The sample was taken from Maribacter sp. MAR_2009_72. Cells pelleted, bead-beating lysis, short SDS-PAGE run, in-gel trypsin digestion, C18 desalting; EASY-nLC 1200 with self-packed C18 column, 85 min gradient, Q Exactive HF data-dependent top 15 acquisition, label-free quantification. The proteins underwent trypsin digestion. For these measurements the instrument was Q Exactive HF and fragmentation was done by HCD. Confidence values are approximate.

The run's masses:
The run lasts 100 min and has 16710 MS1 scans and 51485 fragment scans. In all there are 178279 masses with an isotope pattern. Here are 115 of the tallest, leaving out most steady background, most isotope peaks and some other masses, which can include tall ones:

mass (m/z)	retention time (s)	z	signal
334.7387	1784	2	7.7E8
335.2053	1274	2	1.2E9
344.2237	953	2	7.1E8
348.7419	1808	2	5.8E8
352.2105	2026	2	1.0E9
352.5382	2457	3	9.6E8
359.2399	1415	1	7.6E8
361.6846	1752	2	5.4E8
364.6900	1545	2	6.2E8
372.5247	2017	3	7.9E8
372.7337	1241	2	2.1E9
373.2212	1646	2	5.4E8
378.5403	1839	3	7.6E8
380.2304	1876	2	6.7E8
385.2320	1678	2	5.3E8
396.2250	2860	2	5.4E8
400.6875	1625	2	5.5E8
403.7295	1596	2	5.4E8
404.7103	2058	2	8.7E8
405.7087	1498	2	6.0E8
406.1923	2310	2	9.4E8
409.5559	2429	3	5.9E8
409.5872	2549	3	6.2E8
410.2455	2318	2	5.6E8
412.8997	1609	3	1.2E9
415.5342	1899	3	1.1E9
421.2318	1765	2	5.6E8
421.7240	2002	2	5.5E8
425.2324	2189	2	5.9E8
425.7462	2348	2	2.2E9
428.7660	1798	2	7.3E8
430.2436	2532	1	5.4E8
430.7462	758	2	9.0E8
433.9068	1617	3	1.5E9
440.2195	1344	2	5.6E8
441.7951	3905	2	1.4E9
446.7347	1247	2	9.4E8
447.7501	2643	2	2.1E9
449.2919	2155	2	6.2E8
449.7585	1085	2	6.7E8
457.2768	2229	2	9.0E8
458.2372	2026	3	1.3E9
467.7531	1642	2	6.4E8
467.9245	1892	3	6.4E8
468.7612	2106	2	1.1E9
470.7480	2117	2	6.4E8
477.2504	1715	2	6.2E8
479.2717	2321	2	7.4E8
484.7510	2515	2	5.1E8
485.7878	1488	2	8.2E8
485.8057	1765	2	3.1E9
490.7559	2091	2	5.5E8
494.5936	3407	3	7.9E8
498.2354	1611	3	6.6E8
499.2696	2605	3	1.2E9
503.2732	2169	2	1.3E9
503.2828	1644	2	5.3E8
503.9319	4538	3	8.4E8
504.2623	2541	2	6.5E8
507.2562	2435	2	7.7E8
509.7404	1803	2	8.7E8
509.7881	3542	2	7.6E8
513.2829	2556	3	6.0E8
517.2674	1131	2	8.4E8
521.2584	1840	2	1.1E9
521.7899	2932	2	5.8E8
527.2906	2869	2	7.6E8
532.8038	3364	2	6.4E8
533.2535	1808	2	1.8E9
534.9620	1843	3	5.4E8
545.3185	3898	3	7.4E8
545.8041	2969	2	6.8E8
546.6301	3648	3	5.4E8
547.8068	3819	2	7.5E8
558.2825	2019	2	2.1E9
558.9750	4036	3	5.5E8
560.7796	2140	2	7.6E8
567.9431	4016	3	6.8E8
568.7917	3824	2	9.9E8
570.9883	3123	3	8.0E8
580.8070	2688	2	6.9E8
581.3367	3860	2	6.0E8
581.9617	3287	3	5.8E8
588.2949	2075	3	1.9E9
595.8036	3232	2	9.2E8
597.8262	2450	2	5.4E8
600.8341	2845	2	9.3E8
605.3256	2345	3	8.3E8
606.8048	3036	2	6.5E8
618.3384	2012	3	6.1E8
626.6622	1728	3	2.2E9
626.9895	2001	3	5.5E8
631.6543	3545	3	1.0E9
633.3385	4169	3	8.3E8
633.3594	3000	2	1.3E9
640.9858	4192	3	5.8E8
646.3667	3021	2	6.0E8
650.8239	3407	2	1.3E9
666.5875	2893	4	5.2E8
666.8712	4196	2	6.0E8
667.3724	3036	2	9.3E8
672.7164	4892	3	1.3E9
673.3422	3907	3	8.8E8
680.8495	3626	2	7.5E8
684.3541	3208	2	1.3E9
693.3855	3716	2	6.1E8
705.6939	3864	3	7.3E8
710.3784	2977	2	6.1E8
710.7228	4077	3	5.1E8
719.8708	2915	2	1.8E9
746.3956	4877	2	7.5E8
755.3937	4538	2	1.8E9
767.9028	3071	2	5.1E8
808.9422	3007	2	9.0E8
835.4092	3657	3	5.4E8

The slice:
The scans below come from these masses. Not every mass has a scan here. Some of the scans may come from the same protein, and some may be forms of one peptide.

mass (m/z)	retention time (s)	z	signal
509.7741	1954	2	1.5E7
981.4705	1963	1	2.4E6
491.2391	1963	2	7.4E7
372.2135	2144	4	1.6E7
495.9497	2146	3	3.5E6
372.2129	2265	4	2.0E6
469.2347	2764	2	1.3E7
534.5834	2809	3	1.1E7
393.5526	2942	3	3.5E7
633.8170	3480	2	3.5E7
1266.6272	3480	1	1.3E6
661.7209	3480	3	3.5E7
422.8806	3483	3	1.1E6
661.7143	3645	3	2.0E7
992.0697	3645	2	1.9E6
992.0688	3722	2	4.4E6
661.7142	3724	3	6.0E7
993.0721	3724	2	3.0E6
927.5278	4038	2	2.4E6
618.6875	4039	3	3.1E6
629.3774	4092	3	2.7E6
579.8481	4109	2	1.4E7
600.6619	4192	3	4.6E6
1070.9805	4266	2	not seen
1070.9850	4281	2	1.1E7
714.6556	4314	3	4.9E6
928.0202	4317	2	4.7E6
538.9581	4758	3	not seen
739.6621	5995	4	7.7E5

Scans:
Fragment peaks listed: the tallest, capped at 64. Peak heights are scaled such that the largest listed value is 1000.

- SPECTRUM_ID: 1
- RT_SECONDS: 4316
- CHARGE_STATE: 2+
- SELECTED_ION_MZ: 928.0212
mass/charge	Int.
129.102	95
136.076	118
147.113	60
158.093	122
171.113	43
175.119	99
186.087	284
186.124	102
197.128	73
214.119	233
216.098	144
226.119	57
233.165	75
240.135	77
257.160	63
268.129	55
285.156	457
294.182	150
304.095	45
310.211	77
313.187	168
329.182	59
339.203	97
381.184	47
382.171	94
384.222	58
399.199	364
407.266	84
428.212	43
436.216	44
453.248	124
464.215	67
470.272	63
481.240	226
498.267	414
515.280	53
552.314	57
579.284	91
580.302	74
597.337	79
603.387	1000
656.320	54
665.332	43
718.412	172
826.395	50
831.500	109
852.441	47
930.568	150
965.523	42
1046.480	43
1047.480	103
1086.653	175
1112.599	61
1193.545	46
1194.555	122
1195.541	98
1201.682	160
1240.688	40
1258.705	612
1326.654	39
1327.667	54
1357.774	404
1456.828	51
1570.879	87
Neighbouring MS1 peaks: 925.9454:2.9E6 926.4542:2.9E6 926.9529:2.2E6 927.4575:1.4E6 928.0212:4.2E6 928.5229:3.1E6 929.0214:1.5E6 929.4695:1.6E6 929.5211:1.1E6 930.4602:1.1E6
Putative peptide: NAVNVVGN(deam)GVVIDPVIFK
How sure: 0.99
Close rivals: none close
From: Adenylosuccinate synthetase (purA, A0A1H4Q290, Maribacter dokdonensis)
Interpreted peaks:
  147.113 y1
  294.182 y2
  407.266 y3
  603.387 y5
  718.412 y6
  831.500 y7
  930.568 y8
  1086.653 y10
  1201.682 y11
  1258.705 y12
  1357.774 y13
  1456.828 y14
  1570.879 y15
  186.087 b2
  285.156 b3
  399.199 b4
  498.267 b5
  597.337 b6
  129.102 y1-H2O
  1240.688 y12-H2O
  268.129 b3-NH3
  381.184 b4-H2O
  382.171 b4-NH3
  481.240 b5-NH3
  580.302 b6-NH3
  158.093 a2
  257.160 a3
  470.272 a5
  171.113 int AV
  186.124 int VN-CO
  197.128 int PV
  214.119 int VN
  310.211 int PVI
  313.187 int VNV
  384.222 int AVNV

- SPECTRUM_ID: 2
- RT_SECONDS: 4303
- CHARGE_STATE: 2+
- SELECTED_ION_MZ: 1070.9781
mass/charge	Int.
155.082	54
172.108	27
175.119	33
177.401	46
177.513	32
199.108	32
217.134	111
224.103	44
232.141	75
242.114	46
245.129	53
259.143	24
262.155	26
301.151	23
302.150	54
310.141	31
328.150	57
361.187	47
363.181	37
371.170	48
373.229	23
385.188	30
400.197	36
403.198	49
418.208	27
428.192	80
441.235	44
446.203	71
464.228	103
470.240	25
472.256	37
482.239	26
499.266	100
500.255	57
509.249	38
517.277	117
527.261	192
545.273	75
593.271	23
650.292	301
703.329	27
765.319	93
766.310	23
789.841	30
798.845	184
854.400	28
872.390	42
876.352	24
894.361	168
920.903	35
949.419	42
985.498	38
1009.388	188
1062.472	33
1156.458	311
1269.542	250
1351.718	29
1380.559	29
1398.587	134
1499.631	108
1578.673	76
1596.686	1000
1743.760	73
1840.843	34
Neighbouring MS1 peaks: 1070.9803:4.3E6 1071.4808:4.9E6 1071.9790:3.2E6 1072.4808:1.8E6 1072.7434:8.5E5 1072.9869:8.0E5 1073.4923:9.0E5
Putative peptide: VGSGPFPTELFDEDGETMGR
How sure: 0.99
Close rivals: none close
From: Adenylosuccinate synthetase (purA, A0A1H4Q290, Maribacter dokdonensis)
Interpreted peaks:
  175.119 y1
  232.141 y2
  363.181 y3
  464.228 y4
  593.271 y5
  650.292 y6
  765.319 y7
  894.361 y8
  1009.388 y9
  1156.458 y10
  1269.542 y11
  1398.587 y12
  1499.631 y13
  1596.686 y14
  798.845 y14++
  1743.760 y15
  920.903 y16++
  949.419 y17++
  301.151 b4
  545.273 b6
  985.498 b10
  876.352 y8-H2O
  1578.673 y14-H2O
  789.841 y14-H2O++
  527.261 b6-H2O
  854.400 b9-H2O
  517.277 a6
  1062.472 prec-NH3++
  155.082 int GP
  199.108 int PT
  217.134 int PF-CO
  224.103 int SGP-H2O
  242.114 int SGP
  245.129 int PF
  302.150 int GPF
  310.141 int PTE-H2O
  328.150 int PTE
  441.235 int PTEL
  703.329 int PTELFD

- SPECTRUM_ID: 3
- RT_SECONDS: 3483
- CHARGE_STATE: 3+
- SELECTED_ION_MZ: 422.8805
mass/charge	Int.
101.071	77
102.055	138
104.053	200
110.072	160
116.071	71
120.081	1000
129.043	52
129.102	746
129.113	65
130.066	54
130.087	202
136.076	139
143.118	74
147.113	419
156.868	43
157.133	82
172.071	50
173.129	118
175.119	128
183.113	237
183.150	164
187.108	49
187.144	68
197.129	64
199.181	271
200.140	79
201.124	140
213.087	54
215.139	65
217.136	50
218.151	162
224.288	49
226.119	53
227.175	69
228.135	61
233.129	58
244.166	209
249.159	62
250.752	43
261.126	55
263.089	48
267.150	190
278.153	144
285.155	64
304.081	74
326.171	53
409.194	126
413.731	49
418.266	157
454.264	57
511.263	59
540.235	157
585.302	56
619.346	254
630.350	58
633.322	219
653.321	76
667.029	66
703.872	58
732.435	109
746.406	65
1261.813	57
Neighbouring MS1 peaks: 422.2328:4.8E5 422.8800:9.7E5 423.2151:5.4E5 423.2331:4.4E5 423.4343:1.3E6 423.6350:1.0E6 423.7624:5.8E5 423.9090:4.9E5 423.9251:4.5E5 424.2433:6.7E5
Putative peptide: INGVTELMMMK
How sure: 0.99
Close rivals: none close
From: a variant or close relative of Adenylosuccinate synthetase (purA, A0A1H4Q290, Maribacter dokdonensis)
Interpreted peaks:
  147.113 y1
  278.153 y2
  409.194 y3
  540.235 y4
  653.321 y5
  228.135 b2
  285.155 b3
  129.102 y1-H2O
  130.087 y1-NH3
  261.126 y2-NH3
  200.140 a2
  102.055 Imm-E
  104.053 Imm-M

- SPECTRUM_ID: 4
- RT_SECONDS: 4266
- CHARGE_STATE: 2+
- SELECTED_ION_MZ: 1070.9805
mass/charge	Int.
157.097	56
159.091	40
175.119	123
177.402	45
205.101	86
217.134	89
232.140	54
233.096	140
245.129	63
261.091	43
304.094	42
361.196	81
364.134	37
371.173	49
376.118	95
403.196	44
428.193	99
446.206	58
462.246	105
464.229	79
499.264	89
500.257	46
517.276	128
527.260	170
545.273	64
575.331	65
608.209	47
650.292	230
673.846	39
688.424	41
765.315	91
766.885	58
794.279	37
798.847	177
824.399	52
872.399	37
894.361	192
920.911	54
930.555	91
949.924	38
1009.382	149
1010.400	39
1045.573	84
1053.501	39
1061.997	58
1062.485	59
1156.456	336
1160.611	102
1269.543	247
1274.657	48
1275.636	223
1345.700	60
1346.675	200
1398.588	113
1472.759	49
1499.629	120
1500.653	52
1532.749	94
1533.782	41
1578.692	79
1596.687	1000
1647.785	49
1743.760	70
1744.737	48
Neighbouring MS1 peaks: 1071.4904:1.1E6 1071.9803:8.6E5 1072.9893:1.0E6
Same precursor as scan 2. Recurring here: that scan's y10, y11, y12, y13, y14, y14++, y15 and y16++.
Putative peptide: VGSGPFPTELFDEDGETMGR
How sure: 0.99
Close rivals: none close
From: Adenylosuccinate synthetase (purA, A0A1H4Q290, Maribacter dokdonensis)
Interpreted peaks:
  175.119 y1
  232.140 y2
  464.229 y4
  650.292 y6
  765.315 y7
  894.361 y8
  1009.382 y9
  1156.456 y10
  1269.543 y11
  1398.588 y12
  1499.629 y13
  1596.687 y14
  798.847 y14++
  1743.760 y15
  920.911 y16++
  157.097 b2
  545.273 b6
  1578.692 y14-H2O
  527.260 b6-H2O
  517.276 a6
  205.101 int TM-CO
  217.134 int PF-CO
  233.096 int TM
  245.129 int PF

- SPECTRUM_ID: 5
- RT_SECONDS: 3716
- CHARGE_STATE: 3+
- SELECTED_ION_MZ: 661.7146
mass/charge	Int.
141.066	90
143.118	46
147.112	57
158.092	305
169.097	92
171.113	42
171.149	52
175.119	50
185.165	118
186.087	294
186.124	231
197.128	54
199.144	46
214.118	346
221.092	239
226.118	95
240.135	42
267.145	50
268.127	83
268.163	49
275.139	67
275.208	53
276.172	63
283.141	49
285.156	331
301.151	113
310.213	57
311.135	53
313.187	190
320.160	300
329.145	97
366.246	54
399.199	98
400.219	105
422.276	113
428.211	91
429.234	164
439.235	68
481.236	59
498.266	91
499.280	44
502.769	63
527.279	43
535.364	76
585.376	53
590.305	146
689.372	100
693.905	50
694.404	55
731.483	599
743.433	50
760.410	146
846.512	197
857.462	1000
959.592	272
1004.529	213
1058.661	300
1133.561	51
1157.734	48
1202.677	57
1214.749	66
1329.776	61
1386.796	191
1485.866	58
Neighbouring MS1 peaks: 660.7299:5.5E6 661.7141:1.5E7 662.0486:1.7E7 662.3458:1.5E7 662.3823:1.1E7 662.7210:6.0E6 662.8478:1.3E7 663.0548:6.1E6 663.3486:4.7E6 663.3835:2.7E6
Compared with scan 1, the neutral mass is about 128.09 Da heavier. The peaks in common include that scan's b2, b3, b4, b5 and y1. Shifted by that mass: scan 1's y2 to 422.276 (y3 here), y3 to 535.364 (y4 here), y5 to 731.483 (y6 here), y6 to 846.512 (y7 here), y7 to 959.592 (y8 here).
Putative peptide: NAVNVVGN(deam)GVVIDPVIFKK
How sure: 0.98
Close rivals: none close
From: Adenylosuccinate synthetase (purA, A0A1H4Q290, Maribacter dokdonensis)
Interpreted peaks:
  147.112 y1
  275.208 y2
  422.276 y3
  535.364 y4
  731.483 y6
  366.246 y6++
  846.512 y7
  959.592 y8
  1058.661 y9
  1157.734 y10
  1214.749 y11
  1329.776 y12
  1386.796 y13
  693.905 y13++
  1485.866 y14
  743.433 y14++
  186.087 b2
  285.156 b3
  399.199 b4
  498.266 b5
  267.145 b3-H2O
  268.127 b3-NH3
  481.236 b5-NH3
  158.092 a2
  143.118 int AV-CO
  171.113 int AV
  171.149 int VV-CO
  186.124 int VN-CO
  197.128 int PV
  199.144 int VV
  214.118 int VN
  276.172 int FK
  310.213 int PVI
  313.187 int VNV
  329.145 int VGN(deam)G
  585.376 int PVIFK
  694.404 y13++ 13C

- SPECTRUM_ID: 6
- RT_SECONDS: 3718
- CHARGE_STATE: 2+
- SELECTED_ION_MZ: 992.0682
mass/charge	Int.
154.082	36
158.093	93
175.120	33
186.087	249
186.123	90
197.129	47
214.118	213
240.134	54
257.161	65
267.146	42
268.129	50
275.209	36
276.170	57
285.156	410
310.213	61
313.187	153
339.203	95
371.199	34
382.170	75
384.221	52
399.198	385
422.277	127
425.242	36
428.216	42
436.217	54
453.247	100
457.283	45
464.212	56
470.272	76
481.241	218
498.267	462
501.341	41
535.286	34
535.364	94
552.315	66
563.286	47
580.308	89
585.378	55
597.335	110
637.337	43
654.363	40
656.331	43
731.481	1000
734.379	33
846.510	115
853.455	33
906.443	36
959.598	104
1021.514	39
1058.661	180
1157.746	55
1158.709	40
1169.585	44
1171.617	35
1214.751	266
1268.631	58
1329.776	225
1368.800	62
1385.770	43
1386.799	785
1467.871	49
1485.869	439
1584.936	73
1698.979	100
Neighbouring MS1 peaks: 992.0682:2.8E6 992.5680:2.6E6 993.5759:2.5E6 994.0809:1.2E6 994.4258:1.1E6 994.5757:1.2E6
The same neutral mass as scan 5, at another charge and at about the same time. Shared peaks include that scan's y6, y7, y8, y9, y11, y12, y13 and y14.
Putative peptide: NAVNVVGN(deam)GVVIDPVIFKK
How sure: 0.99
Close rivals: none close
From: Adenylosuccinate synthetase (purA, A0A1H4Q290, Maribacter dokdonensis)
Interpreted peaks:
  275.209 y2
  422.277 y3
  535.364 y4
  731.481 y6
  846.510 y7
  959.598 y8
  1058.661 y9
  1214.751 y11
  1329.776 y12
  1386.799 y13
  1485.869 y14
  1584.936 y15
  1698.979 y16
  186.087 b2
  285.156 b3
  399.198 b4
  498.267 b5
  597.335 b6
  654.363 b7
  1368.800 y13-H2O
  267.146 b3-H2O
  268.129 b3-NH3
  382.170 b4-NH3
  481.241 b5-NH3
  580.308 b6-NH3
  637.337 b7-NH3
  158.093 a2
  257.161 a3
  470.272 a5
  186.123 int VN-CO
  197.129 int PV
  214.118 int VN
  276.170 int FK
  310.213 int PVI
  313.187 int VNV
  384.221 int AVNV
  425.242 int VIDP
  457.283 int PVIF
  585.378 int PVIFK

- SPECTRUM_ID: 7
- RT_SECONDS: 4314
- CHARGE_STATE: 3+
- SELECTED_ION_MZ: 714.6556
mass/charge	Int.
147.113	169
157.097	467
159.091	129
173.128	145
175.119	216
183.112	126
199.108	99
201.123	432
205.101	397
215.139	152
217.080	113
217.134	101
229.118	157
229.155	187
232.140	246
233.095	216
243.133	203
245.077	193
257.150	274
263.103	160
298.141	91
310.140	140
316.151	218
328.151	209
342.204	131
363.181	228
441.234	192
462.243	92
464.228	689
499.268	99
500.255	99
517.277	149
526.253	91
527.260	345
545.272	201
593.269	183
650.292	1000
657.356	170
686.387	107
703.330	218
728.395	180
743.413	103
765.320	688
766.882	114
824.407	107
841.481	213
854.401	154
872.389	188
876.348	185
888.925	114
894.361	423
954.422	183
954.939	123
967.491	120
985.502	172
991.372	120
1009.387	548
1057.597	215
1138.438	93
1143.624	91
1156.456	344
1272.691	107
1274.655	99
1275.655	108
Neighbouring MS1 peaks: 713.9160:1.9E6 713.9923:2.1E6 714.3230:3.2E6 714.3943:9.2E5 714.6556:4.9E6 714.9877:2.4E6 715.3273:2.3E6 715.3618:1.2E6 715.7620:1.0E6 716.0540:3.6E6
Putative peptide: VGSGPFPTELFDEDGETMGR picked at isotope +1
How sure: 0.99
Close rivals: none close
From: Adenylosuccinate synthetase (purA, A0A1H4Q290, Maribacter dokdonensis)
Interpreted peaks:
  175.119 y1
  232.140 y2
  363.181 y3
  464.228 y4
  593.269 y5
  650.292 y6
  765.320 y7
  894.361 y8
  1009.387 y9
  1156.456 y10
  157.097 b2
  545.272 b6
  985.502 b10
  876.348 y8-H2O
  991.372 y9-H2O
  1138.438 y10-H2O
  527.260 b6-H2O
  854.401 b9-H2O
  967.491 b10-H2O
  517.277 a6
  199.108 int PT
  205.101 int TM-CO
  215.139 int EL-CO
  217.080 int DE-CO
  233.095 int TM
  243.133 int EL
  245.077 int DE
  263.103 int FD
  310.140 int PTE-H2O
  328.151 int PTE
  441.234 int PTEL
  703.330 int PTELFD

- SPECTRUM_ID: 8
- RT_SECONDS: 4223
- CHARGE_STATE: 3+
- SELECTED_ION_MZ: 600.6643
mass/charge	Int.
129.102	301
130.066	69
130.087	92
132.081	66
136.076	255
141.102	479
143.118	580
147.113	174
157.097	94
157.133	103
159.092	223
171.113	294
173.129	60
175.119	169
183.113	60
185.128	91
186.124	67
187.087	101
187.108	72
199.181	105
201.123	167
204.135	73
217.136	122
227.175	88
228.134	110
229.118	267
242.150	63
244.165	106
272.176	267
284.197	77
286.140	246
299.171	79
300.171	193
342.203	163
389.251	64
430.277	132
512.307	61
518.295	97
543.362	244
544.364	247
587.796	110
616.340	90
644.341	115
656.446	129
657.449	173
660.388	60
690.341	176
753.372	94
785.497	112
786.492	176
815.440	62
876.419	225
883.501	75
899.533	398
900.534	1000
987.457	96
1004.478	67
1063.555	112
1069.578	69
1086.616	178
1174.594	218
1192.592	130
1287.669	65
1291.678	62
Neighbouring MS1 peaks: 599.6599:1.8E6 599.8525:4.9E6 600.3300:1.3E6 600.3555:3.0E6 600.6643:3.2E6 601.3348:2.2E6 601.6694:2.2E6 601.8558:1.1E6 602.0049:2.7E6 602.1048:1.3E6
Putative peptide: AVDLLLGLQWGDEGKGK picked at isotope +1
How sure: 0.99
Close rivals: none close
From: Adenylosuccinate synthetase (purA, A0A1H4Q290, Maribacter dokdonensis)
Interpreted peaks:
  147.113 y1
  204.135 y2
  389.251 y4
  518.295 y5
  690.341 y7
  876.419 y8
  1004.478 y9
  1174.594 y11
  587.796 y11++
  1287.669 y12
  644.341 y12++
  171.113 b2
  286.140 b3
  512.307 b5
  129.102 y1-H2O
  130.087 y1-NH3
  186.124 y2-H2O
  187.108 y2-NH3
  987.457 y9-NH3
  143.118 a2
  284.197 int LLG
  299.171 int GLQ
  342.203 int DLL
  159.092 Imm-W

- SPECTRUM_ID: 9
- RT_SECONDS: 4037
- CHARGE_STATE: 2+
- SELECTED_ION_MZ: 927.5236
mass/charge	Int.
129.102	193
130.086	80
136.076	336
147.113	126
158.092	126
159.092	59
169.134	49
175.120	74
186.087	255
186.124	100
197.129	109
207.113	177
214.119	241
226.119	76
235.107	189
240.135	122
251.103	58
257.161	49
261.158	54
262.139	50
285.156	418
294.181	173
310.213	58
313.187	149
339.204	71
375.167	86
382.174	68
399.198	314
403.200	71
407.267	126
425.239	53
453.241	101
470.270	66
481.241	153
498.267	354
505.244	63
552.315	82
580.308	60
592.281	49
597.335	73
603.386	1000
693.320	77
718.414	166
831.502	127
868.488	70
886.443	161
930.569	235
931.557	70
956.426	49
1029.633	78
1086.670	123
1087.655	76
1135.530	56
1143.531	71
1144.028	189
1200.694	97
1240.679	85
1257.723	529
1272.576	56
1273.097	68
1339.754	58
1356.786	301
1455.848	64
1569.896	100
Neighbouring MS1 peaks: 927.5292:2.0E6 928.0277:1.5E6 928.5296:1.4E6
Compared with scan 1, the neutral mass is about 1.00 Da lighter. Shared peaks include that scan's b6, y1, y2, y3, y5, y6, y7 and y8. Moved by the same mass: that scan's y11 to 1200.694, y12 to 1257.723, y13 to 1356.786, y14 to 1455.848, y15 to 1569.896.
Putative peptide: NAVNVVGNGVVIDPVIFK
How sure: 0.99
Close rivals: none close
From: Adenylosuccinate synthetase (purA, A0A1H4Q290, Maribacter dokdonensis)
Interpreted peaks:
  147.113 y1
  294.181 y2
  407.267 y3
  603.386 y5
  718.414 y6
  831.502 y7
  930.569 y8
  1029.633 y9
  1200.694 y11
  1257.723 y12
  1356.786 y13
  1455.848 y14
  1569.896 y15
  186.087 b2
  285.156 b3
  399.198 b4
  498.267 b5
  597.335 b6
  129.102 y1-H2O
  130.086 y1-NH3
  1339.754 y13-NH3
  382.174 b4-NH3
  481.241 b5-NH3
  580.308 b6-NH3
  158.092 a2
  257.161 a3
  470.270 a5
  169.134 int PV-CO
  186.124 int VN-CO
  197.129 int PV
  214.119 int VN
  261.158 int IF
  310.213 int PVI
  313.187 int VNV
  425.239 int VIDP

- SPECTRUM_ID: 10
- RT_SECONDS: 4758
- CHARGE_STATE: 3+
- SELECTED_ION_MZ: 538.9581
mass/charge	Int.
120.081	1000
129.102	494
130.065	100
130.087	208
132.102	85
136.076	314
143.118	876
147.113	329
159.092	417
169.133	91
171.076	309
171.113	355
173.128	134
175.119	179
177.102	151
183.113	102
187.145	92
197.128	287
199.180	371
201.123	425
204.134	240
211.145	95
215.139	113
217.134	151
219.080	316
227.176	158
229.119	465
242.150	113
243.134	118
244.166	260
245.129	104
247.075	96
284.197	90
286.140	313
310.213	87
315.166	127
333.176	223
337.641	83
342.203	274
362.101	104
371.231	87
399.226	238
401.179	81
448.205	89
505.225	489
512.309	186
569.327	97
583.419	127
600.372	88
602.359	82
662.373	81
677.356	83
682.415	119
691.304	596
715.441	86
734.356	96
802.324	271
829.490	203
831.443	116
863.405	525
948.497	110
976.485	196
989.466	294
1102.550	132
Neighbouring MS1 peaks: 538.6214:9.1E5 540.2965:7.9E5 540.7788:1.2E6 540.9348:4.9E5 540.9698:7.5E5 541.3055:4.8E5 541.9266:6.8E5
Putative peptide: AVDLLLGLQWGDEGK picked at isotope +1
How sure: 0.99
Close rivals: none close
From: Adenylosuccinate synthetase (purA, A0A1H4Q290, Maribacter dokdonensis)
Interpreted peaks:
  147.113 y1
  204.134 y2
  333.176 y3
  448.205 y4
  505.225 y5
  691.304 y6
  989.466 y9
  1102.550 y10
  171.113 b2
  286.140 b3
  399.226 b4
  512.309 b5
  682.415 b7
  129.102 y1-H2O
  130.087 y1-NH3
  315.166 y3-H2O
  337.641 y6-NH3++
  401.179 y7-H2O++
  143.118 a2
  371.231 a4
  284.197 int LLG
  342.203 int DLL
  159.092 Imm-W

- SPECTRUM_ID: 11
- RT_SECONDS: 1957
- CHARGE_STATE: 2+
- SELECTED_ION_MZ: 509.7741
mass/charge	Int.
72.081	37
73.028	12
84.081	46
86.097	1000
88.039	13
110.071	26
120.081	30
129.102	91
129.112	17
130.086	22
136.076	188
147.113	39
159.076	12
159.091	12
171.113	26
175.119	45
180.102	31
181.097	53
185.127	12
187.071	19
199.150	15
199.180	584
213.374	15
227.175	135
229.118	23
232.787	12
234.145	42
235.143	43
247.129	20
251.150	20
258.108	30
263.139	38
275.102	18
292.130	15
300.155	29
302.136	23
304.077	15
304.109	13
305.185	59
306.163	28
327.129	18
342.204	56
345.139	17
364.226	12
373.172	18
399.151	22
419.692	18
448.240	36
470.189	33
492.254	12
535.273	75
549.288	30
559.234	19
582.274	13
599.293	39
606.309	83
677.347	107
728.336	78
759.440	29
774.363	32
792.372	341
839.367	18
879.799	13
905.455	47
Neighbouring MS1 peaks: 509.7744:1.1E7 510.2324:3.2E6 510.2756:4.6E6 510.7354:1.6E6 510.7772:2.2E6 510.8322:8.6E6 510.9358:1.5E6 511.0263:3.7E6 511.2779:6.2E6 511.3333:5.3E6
Putative peptide: LLDAASE(me)ASK
How sure: 0.90
Close rivals: none close
From: Adenylosuccinate synthetase (purA, A0A1H4Q290, Maribacter dokdonensis)
Interpreted peaks:
  147.113 y1
  234.145 y2
  305.185 y3
  448.240 y4
  535.273 y5
  606.309 y6
  677.347 y7
  792.372 y8
  905.455 y9
  227.175 b2
  342.204 b3
  129.102 y1-H2O
  130.086 y1-NH3
  774.363 y8-H2O
  199.180 a2
  159.076 int AS
  187.071 int DA
  229.118 int LD
  258.108 int DAA
  300.155 int LDA
  302.136 int ASE(me)
  345.139 int DAAS
  373.172 int AASE(me)
  84.081 Imm-K-NH3
  86.097 Imm-L/I
  88.039 Imm-D

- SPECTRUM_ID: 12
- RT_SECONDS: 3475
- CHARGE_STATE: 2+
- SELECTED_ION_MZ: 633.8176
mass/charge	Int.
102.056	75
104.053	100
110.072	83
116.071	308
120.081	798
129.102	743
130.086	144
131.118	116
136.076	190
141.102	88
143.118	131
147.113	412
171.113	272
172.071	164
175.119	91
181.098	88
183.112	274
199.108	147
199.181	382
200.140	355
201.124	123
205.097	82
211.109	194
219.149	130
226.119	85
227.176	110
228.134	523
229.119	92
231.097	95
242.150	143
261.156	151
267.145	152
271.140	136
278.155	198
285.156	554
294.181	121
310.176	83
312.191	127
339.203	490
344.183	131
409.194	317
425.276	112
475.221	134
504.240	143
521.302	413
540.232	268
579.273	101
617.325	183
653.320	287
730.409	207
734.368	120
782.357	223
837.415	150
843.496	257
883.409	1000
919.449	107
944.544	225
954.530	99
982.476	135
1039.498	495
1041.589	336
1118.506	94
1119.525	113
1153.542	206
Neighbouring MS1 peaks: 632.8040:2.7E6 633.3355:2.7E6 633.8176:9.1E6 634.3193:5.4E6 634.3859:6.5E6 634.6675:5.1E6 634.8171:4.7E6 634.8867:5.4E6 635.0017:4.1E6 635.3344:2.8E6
The same neutral mass as scan 3, in a different charge state and at about the same time. Recurring here: that scan's b2, b3, y1, y2, y3, y4 and y5.
Putative peptide: INGVTELMMMK
How sure: 0.99
Close rivals: none close
From: a variant or close relative of Adenylosuccinate synthetase (purA, A0A1H4Q290, Maribacter dokdonensis)
Interpreted peaks:
  147.113 y1
  278.155 y2
  409.194 y3
  540.232 y4
  653.320 y5
  782.357 y6
  883.409 y7
  982.476 y8
  1039.498 y9
  1153.542 y10
  228.134 b2
  285.156 b3
  129.102 y1-H2O
  130.086 y1-NH3
  211.109 b2-NH3
  267.145 b3-H2O
  200.140 a2
  271.140 int NGV
  344.183 int TEL
  475.221 int TELM
  102.056 Imm-E
  104.053 Imm-M
Likely co-fragmented peptide: LIPTLLIQDNK, charge 2, m/z 634.39; its peaks: b2 227.176, y2 261.156, b4 425.276, y4 504.240, y5 617.325, y6 730.409, y7 843.496, y8 944.544, y9 1041.589

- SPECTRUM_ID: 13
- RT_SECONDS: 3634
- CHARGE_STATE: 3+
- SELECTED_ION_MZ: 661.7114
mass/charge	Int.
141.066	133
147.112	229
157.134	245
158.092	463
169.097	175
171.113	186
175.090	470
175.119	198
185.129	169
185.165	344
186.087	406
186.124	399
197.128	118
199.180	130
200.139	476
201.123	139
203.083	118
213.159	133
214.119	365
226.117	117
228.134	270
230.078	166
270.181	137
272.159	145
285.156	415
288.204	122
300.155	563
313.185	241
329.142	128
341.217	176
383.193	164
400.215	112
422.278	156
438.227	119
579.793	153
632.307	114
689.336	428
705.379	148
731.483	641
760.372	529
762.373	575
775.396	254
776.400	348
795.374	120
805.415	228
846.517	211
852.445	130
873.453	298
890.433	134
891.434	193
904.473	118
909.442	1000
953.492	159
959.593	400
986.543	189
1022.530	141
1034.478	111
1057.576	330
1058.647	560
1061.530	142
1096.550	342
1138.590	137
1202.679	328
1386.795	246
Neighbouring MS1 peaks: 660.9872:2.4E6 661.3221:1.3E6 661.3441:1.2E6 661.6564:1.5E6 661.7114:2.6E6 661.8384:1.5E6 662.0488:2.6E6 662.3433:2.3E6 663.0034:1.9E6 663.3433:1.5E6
The same neutral mass as scan 6, at another charge. Recurring here: scan 6's b2, b3, y3, y6, y7, y8, y9 and y13.
Putative peptide: NAVNVVGN(deam)GVVIDPVIFKK
How sure: 0.90
Close rivals: none close
From: Adenylosuccinate synthetase (purA, A0A1H4Q290, Maribacter dokdonensis)
Interpreted peaks:
  147.112 y1
  422.278 y3
  731.483 y6
  846.517 y7
  959.593 y8
  1058.647 y9
  1386.795 y13
  186.087 b2
  285.156 b3
  158.092 a2
  230.078 int GN(deam)G
  313.185 int VNV

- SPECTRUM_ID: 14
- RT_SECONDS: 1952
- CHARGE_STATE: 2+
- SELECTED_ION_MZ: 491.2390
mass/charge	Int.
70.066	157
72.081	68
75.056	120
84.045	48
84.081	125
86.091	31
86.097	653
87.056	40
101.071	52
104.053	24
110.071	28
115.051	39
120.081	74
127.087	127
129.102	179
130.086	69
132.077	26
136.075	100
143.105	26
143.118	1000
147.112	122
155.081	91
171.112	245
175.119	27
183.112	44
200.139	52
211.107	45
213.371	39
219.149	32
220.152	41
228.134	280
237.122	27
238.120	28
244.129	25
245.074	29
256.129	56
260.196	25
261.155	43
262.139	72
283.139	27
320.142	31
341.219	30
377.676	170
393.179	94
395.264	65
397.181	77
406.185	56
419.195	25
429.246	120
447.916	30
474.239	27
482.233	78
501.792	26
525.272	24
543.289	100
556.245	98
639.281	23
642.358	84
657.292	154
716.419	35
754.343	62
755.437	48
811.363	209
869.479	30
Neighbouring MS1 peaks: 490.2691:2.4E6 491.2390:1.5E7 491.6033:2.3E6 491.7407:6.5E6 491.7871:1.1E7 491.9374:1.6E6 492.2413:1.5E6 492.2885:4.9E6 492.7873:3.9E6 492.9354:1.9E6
Putative peptide: GIGPTYMDK
How sure: 0.99
Close rivals: none close
From: Adenylosuccinate synthetase (purA, A0A1H4Q290, Maribacter dokdonensis)
Interpreted peaks:
  147.112 y1
  262.139 y2
  393.179 y3
  556.245 y4
  657.292 y5
  754.343 y6
  377.676 y6++
  811.363 y7
  406.185 y7++
  171.112 b2
  228.134 b3
  129.102 y1-H2O
  130.086 y1-NH3
  244.129 y2-H2O
  639.281 y5-H2O
  320.142 y5-H2O++
  397.181 y7-H2O++
  143.118 a2
  200.139 a3
  482.233 prec-H2O++
  127.087 int GP-CO
  155.081 int GP
  238.120 int GPT-H2O
  256.129 int GPT
  419.195 int GPTY
  70.066 Imm-P
  84.081 Imm-K-NH3
  86.097 Imm-L/I
  104.053 Imm-M
  136.075 Imm-Y
Likely co-fragmented peptide: INLVNPANK, charge 2, m/z 491.79; its peaks: y2 261.155, b3 341.219, y4 429.246, y5 543.289, y6 642.358, y7 755.437, y8 869.479

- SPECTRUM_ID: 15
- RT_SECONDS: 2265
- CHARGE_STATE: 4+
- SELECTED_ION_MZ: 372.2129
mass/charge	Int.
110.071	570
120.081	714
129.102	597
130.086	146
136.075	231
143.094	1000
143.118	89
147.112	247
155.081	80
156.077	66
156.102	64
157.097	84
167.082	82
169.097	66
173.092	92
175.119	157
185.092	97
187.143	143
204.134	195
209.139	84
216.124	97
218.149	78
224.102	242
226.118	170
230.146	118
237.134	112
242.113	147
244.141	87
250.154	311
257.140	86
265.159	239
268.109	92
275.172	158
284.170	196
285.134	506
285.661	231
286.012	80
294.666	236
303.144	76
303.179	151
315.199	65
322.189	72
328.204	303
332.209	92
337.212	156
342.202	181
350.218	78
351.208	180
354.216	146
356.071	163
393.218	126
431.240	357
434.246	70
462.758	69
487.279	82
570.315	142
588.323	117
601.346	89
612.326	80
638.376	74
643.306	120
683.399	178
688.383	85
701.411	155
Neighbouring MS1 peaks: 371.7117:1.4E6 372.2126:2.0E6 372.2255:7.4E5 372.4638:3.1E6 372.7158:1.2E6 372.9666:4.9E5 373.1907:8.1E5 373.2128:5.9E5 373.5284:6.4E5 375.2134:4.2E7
Putative peptide: HVLHTIPSGIFHK
How sure: 0.99
Close rivals: none close
From: Adenylosuccinate synthetase (purA, A0A1H4Q290, Maribacter dokdonensis)
Interpreted peaks:
  147.112 y1
  284.170 y2
  431.240 y3
  216.124 y3++
  601.346 y5
  688.383 y6
  393.218 y7++
  237.134 b2
  350.218 b3
  487.279 b4
  244.141 b4++
  588.323 b5
  294.666 b5++
  701.411 b6
  351.208 b6++
  129.102 y1-H2O
  130.086 y1-NH3
  332.209 b3-H2O
  570.315 b5-H2O
  285.661 b5-H2O++
  683.399 b6-H2O
  342.202 b6-H2O++
  434.246 b8-H2O++
  462.758 b9-H2O++
  209.139 a2
  157.097 int PS-CO
  167.082 int PS-H2O
  185.092 int PS
  224.102 int PSG-H2O
  242.113 int PSG
  257.140 int FH-CO
  285.134 int FH
  110.071 Imm-H
  120.081 Imm-F

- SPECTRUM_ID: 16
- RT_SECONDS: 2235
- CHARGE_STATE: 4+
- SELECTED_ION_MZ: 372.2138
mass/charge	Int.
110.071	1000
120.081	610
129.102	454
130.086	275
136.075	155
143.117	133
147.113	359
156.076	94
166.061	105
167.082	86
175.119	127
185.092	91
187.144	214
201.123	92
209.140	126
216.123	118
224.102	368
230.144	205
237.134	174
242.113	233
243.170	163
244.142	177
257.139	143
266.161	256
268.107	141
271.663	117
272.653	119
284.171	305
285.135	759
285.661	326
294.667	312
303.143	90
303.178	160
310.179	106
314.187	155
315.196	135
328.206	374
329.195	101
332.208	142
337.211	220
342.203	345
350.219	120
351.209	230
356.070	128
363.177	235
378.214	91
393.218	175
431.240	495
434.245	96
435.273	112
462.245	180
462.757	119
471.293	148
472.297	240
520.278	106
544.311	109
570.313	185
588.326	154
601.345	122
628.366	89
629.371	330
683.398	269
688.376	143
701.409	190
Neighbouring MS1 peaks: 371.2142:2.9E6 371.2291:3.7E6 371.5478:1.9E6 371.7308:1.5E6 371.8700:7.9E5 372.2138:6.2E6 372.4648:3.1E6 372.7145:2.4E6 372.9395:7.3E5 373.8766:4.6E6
The same precursor as scan 15. Shared peaks include scan 15's b6++, y1, y2, y3, y3++, y5, y6 and y7++.
Putative peptide: HVLHTIPSGIFHK
How sure: 0.99
Close rivals: none close
From: Adenylosuccinate synthetase (purA, A0A1H4Q290, Maribacter dokdonensis)
Interpreted peaks:
  147.113 y1
  284.171 y2
  431.240 y3
  216.123 y3++
  601.345 y5
  688.376 y6
  393.218 y7++
  237.134 b2
  350.219 b3
  244.142 b4++
  588.326 b5
  294.667 b5++
  701.409 b6
  351.209 b6++
  129.102 y1-H2O
  130.086 y1-NH3
  266.161 y2-H2O
  332.208 b3-H2O
  570.313 b5-H2O
  285.661 b5-H2O++
  683.398 b6-H2O
  342.203 b6-H2O++
  434.245 b8-H2O++
  462.757 b9-H2O++
  209.140 a2
  167.082 int PS-H2O
  185.092 int PS
  224.102 int PSG-H2O
  242.113 int PSG
  257.139 int FH-CO
  285.135 int FH
  110.071 Imm-H
  120.081 Imm-F

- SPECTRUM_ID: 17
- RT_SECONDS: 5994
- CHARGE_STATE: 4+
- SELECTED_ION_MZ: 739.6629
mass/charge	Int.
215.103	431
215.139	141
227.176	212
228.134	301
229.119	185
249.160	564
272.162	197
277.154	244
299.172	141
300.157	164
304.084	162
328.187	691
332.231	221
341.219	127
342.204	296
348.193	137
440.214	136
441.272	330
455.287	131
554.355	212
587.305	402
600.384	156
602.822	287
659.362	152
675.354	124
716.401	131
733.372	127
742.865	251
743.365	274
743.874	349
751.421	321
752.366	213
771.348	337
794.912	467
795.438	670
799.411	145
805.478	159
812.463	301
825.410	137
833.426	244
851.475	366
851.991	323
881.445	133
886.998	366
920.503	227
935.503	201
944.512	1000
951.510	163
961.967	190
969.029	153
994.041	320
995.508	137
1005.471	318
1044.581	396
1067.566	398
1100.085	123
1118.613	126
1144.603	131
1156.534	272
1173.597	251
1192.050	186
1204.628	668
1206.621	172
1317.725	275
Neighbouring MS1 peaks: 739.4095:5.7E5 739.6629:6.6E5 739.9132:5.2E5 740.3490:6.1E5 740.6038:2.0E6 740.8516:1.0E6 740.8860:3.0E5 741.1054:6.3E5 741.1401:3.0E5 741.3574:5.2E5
Putative peptide: VDILLNAQTVDALSALIHFDSATTIGKK picked at isotope +1
How sure: 0.90
Close rivals: none close
Interpreted peaks:
  332.231 y3
  805.478 y8
  920.503 y9
  1067.566 y10
  1204.628 y11
  602.822 y11++
  1317.725 y12
  659.362 y12++
  751.421 y14++
  851.475 y16++
  886.998 y17++
  994.041 y19++
  1044.581 y20++
  215.103 b2
  328.187 b3
  441.272 b4
  554.355 b5
  944.512 b18++
  935.503 y18-H2O++
  1100.085 y21-NH3++
  951.510 b9-NH3
  215.139 int TI
  227.176 int IL
  228.134 int LN
  229.119 int DI
  272.162 int ALS
  299.172 int LNA
  300.157 int DAL
  341.219 int LLN
  342.204 int DIL
  455.287 int DILL

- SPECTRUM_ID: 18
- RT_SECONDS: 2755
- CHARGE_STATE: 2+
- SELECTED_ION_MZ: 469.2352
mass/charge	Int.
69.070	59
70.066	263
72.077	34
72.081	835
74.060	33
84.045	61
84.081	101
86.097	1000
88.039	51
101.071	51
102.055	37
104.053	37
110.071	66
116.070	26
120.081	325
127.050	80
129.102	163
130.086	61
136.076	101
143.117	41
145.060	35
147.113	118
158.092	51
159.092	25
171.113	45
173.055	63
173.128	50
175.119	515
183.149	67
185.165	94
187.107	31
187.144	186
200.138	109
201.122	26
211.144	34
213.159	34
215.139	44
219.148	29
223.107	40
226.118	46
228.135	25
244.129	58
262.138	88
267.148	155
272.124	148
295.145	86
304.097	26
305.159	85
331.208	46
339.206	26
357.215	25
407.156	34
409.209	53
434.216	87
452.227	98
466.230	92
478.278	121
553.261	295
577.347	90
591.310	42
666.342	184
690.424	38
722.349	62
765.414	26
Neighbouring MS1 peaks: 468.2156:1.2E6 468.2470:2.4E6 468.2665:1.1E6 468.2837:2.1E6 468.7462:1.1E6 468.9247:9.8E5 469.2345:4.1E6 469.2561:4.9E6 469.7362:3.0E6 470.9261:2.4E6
Putative peptide: GDVLSGFDK
How sure: 0.99
Close rivals: none close
From: a variant or close relative of Adenylosuccinate synthetase (purA, A0A1H4Q290, Maribacter dokdonensis)
Interpreted peaks:
  147.113 y1
  262.138 y2
  409.209 y3
  466.230 y4
  553.261 y5
  666.342 y6
  765.414 y7
  173.055 b2
  272.124 b3
  129.102 y1-H2O
  130.086 y1-NH3
  145.060 a2
  244.129 a3
  173.128 int LS-CO
  185.165 int VL-CO
  201.122 int LS
  213.159 int VL
  357.215 int VLSG
  407.156 int SGFD
  72.081 Imm-V
  84.081 Imm-K-NH3
  86.097 Imm-L/I
  88.039 Imm-D
  120.081 Imm-F

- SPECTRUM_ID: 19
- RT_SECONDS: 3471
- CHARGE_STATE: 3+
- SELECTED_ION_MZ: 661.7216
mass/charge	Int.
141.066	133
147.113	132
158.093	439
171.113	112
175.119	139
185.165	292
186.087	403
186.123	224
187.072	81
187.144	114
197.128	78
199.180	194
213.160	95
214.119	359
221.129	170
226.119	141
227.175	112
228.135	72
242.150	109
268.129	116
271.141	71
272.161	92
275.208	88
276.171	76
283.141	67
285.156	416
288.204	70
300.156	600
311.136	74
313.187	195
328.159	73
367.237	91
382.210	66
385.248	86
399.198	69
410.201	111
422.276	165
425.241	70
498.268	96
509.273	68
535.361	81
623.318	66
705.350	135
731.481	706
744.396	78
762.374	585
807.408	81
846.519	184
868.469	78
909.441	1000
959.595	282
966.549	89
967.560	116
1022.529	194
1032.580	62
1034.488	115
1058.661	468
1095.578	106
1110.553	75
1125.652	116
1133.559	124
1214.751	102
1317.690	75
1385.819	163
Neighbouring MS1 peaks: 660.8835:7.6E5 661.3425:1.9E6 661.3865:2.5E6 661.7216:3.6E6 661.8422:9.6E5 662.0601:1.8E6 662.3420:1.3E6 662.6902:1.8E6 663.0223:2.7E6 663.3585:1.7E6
Putative peptide: NAVNVVGNGVVIDPVIFKK picked at isotope +1
How sure: 0.99
Close rivals: none close
From: Adenylosuccinate synthetase (purA, A0A1H4Q290, Maribacter dokdonensis)
Interpreted peaks:
  147.113 y1
  275.208 y2
  422.276 y3
  535.361 y4
  731.481 y6
  959.595 y8
  1058.661 y9
  1214.751 y11
  1385.819 y13
  186.087 b2
  285.156 b3
  399.198 b4
  498.268 b5
  268.129 b3-NH3
  807.408 b9-H2O
  158.093 a2
  271.141 int VGN
  313.187 int VNV
  425.241 int VIDP

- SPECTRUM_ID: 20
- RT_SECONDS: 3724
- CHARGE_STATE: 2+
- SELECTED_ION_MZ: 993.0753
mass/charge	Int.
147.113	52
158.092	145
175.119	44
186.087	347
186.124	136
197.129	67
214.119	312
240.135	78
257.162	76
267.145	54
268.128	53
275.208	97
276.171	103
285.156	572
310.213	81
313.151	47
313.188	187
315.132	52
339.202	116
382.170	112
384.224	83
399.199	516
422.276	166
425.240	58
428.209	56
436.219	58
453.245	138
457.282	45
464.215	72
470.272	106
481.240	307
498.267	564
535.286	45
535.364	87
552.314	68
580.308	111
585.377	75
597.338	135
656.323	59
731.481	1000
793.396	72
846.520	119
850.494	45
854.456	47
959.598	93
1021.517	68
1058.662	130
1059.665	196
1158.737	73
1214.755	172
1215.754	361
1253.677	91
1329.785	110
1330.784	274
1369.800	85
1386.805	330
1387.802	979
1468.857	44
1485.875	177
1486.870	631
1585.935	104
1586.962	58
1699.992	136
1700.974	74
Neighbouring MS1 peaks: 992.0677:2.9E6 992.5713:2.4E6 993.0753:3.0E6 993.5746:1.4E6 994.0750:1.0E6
Putative peptide: NAVNVVGN(deam)GVVIDPVIFKK picked at isotope +2
How sure: 0.90
Close rivals: none close
From: Adenylosuccinate synthetase (purA, A0A1H4Q290, Maribacter dokdonensis)
Interpreted peaks:
  147.113 y1
  275.208 y2
  422.276 y3
  535.364 y4
  731.481 y6
  959.598 y8
  1058.662 y9
  1214.755 y11
  1329.785 y12
  1386.805 y13
  1485.875 y14
  186.087 b2
  285.156 b3
  399.199 b4
  498.267 b5
  597.338 b6
  267.145 b3-H2O
  268.128 b3-NH3
  382.170 b4-NH3
  481.240 b5-NH3
  580.308 b6-NH3
  158.092 a2
  257.162 a3
  470.272 a5
  186.124 int VN-CO
  197.129 int PV
  214.119 int VN
  276.171 int FK
  310.213 int PVI
  313.188 int VNV
  384.224 int AVNV
  425.240 int VIDP
  457.282 int PVIF
  585.377 int PVIFK
  1059.665 y9 13C
  1215.754 y11 13C
  1330.784 y12 13C
  1387.802 y13 13C
  1486.870 y14 13C

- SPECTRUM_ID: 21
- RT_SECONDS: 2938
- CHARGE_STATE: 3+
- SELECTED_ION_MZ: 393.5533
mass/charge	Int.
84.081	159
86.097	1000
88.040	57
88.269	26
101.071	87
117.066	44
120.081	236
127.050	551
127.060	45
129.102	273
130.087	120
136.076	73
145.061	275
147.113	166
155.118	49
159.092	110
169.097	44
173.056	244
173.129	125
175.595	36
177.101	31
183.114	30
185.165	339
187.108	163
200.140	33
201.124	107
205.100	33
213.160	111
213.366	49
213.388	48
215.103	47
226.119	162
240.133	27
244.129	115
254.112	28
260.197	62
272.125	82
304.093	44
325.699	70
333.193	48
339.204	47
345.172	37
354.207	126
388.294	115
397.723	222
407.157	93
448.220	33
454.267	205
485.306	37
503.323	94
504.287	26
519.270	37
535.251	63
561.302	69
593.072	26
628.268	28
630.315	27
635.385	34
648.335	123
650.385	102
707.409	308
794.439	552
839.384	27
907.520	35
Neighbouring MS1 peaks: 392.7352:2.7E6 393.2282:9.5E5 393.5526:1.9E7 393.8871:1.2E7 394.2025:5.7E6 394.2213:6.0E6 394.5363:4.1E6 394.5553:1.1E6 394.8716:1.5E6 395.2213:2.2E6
Relative to scan 18, the neutral mass is about 241.18 Da heavier. Recurring here: that scan's b2, b3 and y1. Moved by the same mass: that scan's y2 to 503.323 (y4 here), y3 to 650.385 (y5 here), y4 to 707.409 (y6 here), y5 to 794.439 (y7 here), y6 to 907.520 (y8 here).
Putative peptide: GDVLSGFDKLK
How sure: 0.99
Close rivals: none close
From: a variant or close relative of Adenylosuccinate synthetase (purA, A0A1H4Q290, Maribacter dokdonensis)
Interpreted peaks:
  147.113 y1
  260.197 y2
  388.294 y3
  503.323 y4
  650.385 y5
  325.699 y5++
  707.409 y6
  354.207 y6++
  794.439 y7
  397.723 y7++
  907.520 y8
  454.267 y8++
  173.056 b2
  272.125 b3
  129.102 y1-H2O
  130.087 y1-NH3
  485.306 y4-H2O
  254.112 b3-H2O
  145.061 a2
  244.129 a3
  173.129 int LS-CO
  183.114 int LS-H2O
  185.165 int VL-CO
  187.108 int DV-CO
  201.124 int LS
  213.160 int VL
  215.103 int DV
  407.157 int SGFD
  448.220 int GFDK
  84.081 Imm-K-NH3
  86.097 Imm-L/I
  88.040 Imm-D
  120.081 Imm-F

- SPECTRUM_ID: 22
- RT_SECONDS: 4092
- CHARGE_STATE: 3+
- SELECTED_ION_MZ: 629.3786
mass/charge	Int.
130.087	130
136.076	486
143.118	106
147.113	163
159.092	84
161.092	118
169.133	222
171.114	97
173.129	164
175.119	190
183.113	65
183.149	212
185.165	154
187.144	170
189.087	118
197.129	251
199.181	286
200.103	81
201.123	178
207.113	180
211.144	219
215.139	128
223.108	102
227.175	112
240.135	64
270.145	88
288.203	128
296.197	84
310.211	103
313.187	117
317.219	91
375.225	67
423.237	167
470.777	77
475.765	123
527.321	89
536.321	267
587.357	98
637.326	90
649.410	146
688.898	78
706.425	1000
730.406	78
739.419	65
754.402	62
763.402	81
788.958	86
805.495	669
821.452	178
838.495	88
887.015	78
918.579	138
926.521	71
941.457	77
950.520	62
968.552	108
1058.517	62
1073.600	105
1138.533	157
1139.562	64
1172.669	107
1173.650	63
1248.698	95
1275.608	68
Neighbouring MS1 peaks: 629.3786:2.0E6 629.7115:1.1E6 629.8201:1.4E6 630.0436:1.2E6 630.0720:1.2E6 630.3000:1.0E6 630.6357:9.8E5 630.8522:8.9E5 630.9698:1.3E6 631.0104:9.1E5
Putative peptide: LPVVTKDNTLVGLITFR
How sure: 0.90
Close rivals: none close
Interpreted peaks:
  175.119 y1
  423.237 y3
  536.321 y4
  649.410 y5
  706.425 y6
  805.495 y7
  918.579 y8
  1248.698 y11
  688.898 y12++
  739.419 y13++
  788.958 y14++
  838.495 y15++
  887.015 y16++
  211.144 b2
  310.211 b3
  968.552 b9
  950.520 b9-H2O
  475.765 b9-H2O++
  183.149 a2
  143.118 int GL-CO
  169.133 int PV-CO
  171.114 int GL
  173.129 int VT-CO
  183.113 int VT-H2O
  187.144 int TL-CO
  197.129 int PV
  199.181 int LI-CO
  201.123 int VT
  215.139 int TL
  227.175 int LI
  296.197 int PVV

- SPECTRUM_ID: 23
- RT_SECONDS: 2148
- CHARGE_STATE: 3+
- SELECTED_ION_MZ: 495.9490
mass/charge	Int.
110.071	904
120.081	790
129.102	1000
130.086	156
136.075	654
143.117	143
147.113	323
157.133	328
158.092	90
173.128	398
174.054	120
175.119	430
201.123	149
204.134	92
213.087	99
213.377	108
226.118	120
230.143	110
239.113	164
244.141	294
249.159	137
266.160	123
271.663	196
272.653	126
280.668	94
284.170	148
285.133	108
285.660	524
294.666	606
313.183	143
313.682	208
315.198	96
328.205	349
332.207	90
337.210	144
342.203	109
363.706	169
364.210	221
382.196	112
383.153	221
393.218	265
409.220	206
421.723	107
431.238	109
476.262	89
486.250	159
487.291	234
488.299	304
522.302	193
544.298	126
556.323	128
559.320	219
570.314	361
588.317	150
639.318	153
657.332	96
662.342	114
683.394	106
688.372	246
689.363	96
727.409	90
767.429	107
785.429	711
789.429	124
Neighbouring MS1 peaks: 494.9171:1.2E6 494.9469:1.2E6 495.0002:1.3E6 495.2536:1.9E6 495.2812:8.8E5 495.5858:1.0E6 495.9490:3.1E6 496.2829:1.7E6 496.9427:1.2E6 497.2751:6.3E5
The same neutral mass as scan 16, in a different charge state. Shared peaks include scan 16's b4++, b5, b5++, y1, y2, y3, y6 and y7++.
Putative peptide: HVLHTIPSGIFHK
How sure: 0.99
Close rivals: none close
From: Adenylosuccinate synthetase (purA, A0A1H4Q290, Maribacter dokdonensis)
Interpreted peaks:
  147.113 y1
  284.170 y2
  431.238 y3
  688.372 y6
  785.429 y7
  393.218 y7++
  244.141 b4++
  588.317 b5
  294.666 b5++
  129.102 y1-H2O
  130.086 y1-NH3
  266.160 y2-H2O
  332.207 b3-H2O
  570.314 b5-H2O
  285.660 b5-H2O++
  683.394 b6-H2O
  342.203 b6-H2O++
  239.113 int HT
  285.133 int FH
  639.318 int PSGIFH
  110.071 Imm-H
  120.081 Imm-F

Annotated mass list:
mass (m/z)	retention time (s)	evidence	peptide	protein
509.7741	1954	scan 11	LLDAASE(me)ASK	purA
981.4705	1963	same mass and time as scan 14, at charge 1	GIGPTYMDK	purA
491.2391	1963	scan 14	GIGPTYMDK	purA
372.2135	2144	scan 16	HVLHTIPSGIFHK	purA
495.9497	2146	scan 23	HVLHTIPSGIFHK	purA
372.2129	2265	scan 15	HVLHTIPSGIFHK	purA
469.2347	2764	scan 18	GDVLSGFDK	a variant or close relative of purA
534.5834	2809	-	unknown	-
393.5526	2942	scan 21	GDVLSGFDKLK	a variant or close relative of purA
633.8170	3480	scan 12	INGVTELMMMK	a variant or close relative of purA
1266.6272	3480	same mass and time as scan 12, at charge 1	INGVTELMMMK	a variant or close relative of purA
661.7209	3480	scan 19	NAVNVVGNGVVIDPVIFKK picked at isotope +1	purA
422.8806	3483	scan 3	INGVTELMMMK	a variant or close relative of purA
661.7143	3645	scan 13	NAVNVVGN(deam)GVVIDPVIFKK	purA
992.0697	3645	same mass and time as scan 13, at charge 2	NAVNVVGN(deam)GVVIDPVIFKK	purA
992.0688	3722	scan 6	NAVNVVGN(deam)GVVIDPVIFKK	purA
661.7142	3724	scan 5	NAVNVVGN(deam)GVVIDPVIFKK	purA
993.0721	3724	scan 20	NAVNVVGN(deam)GVVIDPVIFKK picked at isotope +2	purA
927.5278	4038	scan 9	NAVNVVGNGVVIDPVIFK	purA
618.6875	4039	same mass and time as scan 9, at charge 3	NAVNVVGNGVVIDPVIFK	purA
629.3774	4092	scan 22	LPVVTKDNTLVGLITFR	-
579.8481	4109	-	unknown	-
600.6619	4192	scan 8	AVDLLLGLQWGDEGKGK picked at isotope +1	purA
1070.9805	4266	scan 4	VGSGPFPTELFDEDGETMGR	purA
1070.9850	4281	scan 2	VGSGPFPTELFDEDGETMGR	purA
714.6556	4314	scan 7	VGSGPFPTELFDEDGETMGR picked at isotope +1	purA
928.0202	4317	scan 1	NAVNVVGN(deam)GVVIDPVIFK	purA
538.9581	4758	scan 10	AVDLLLGLQWGDEGK picked at isotope +1	purA
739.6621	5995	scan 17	VDILLNAQTVDALSALIHFDSATTIGKK picked at isotope +1	-

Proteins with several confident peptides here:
- Scans 1, 2, 3, 4, 5, 6, 7, 8, 9, 10, 11, 12, 13, 14, 15, 16, 18, 19, 20, 21 and 23: 11 peptides of Adenylosuccinate synthetase (purA, A0A1H4Q290, Maribacter dokdonensis) or of its close relatives.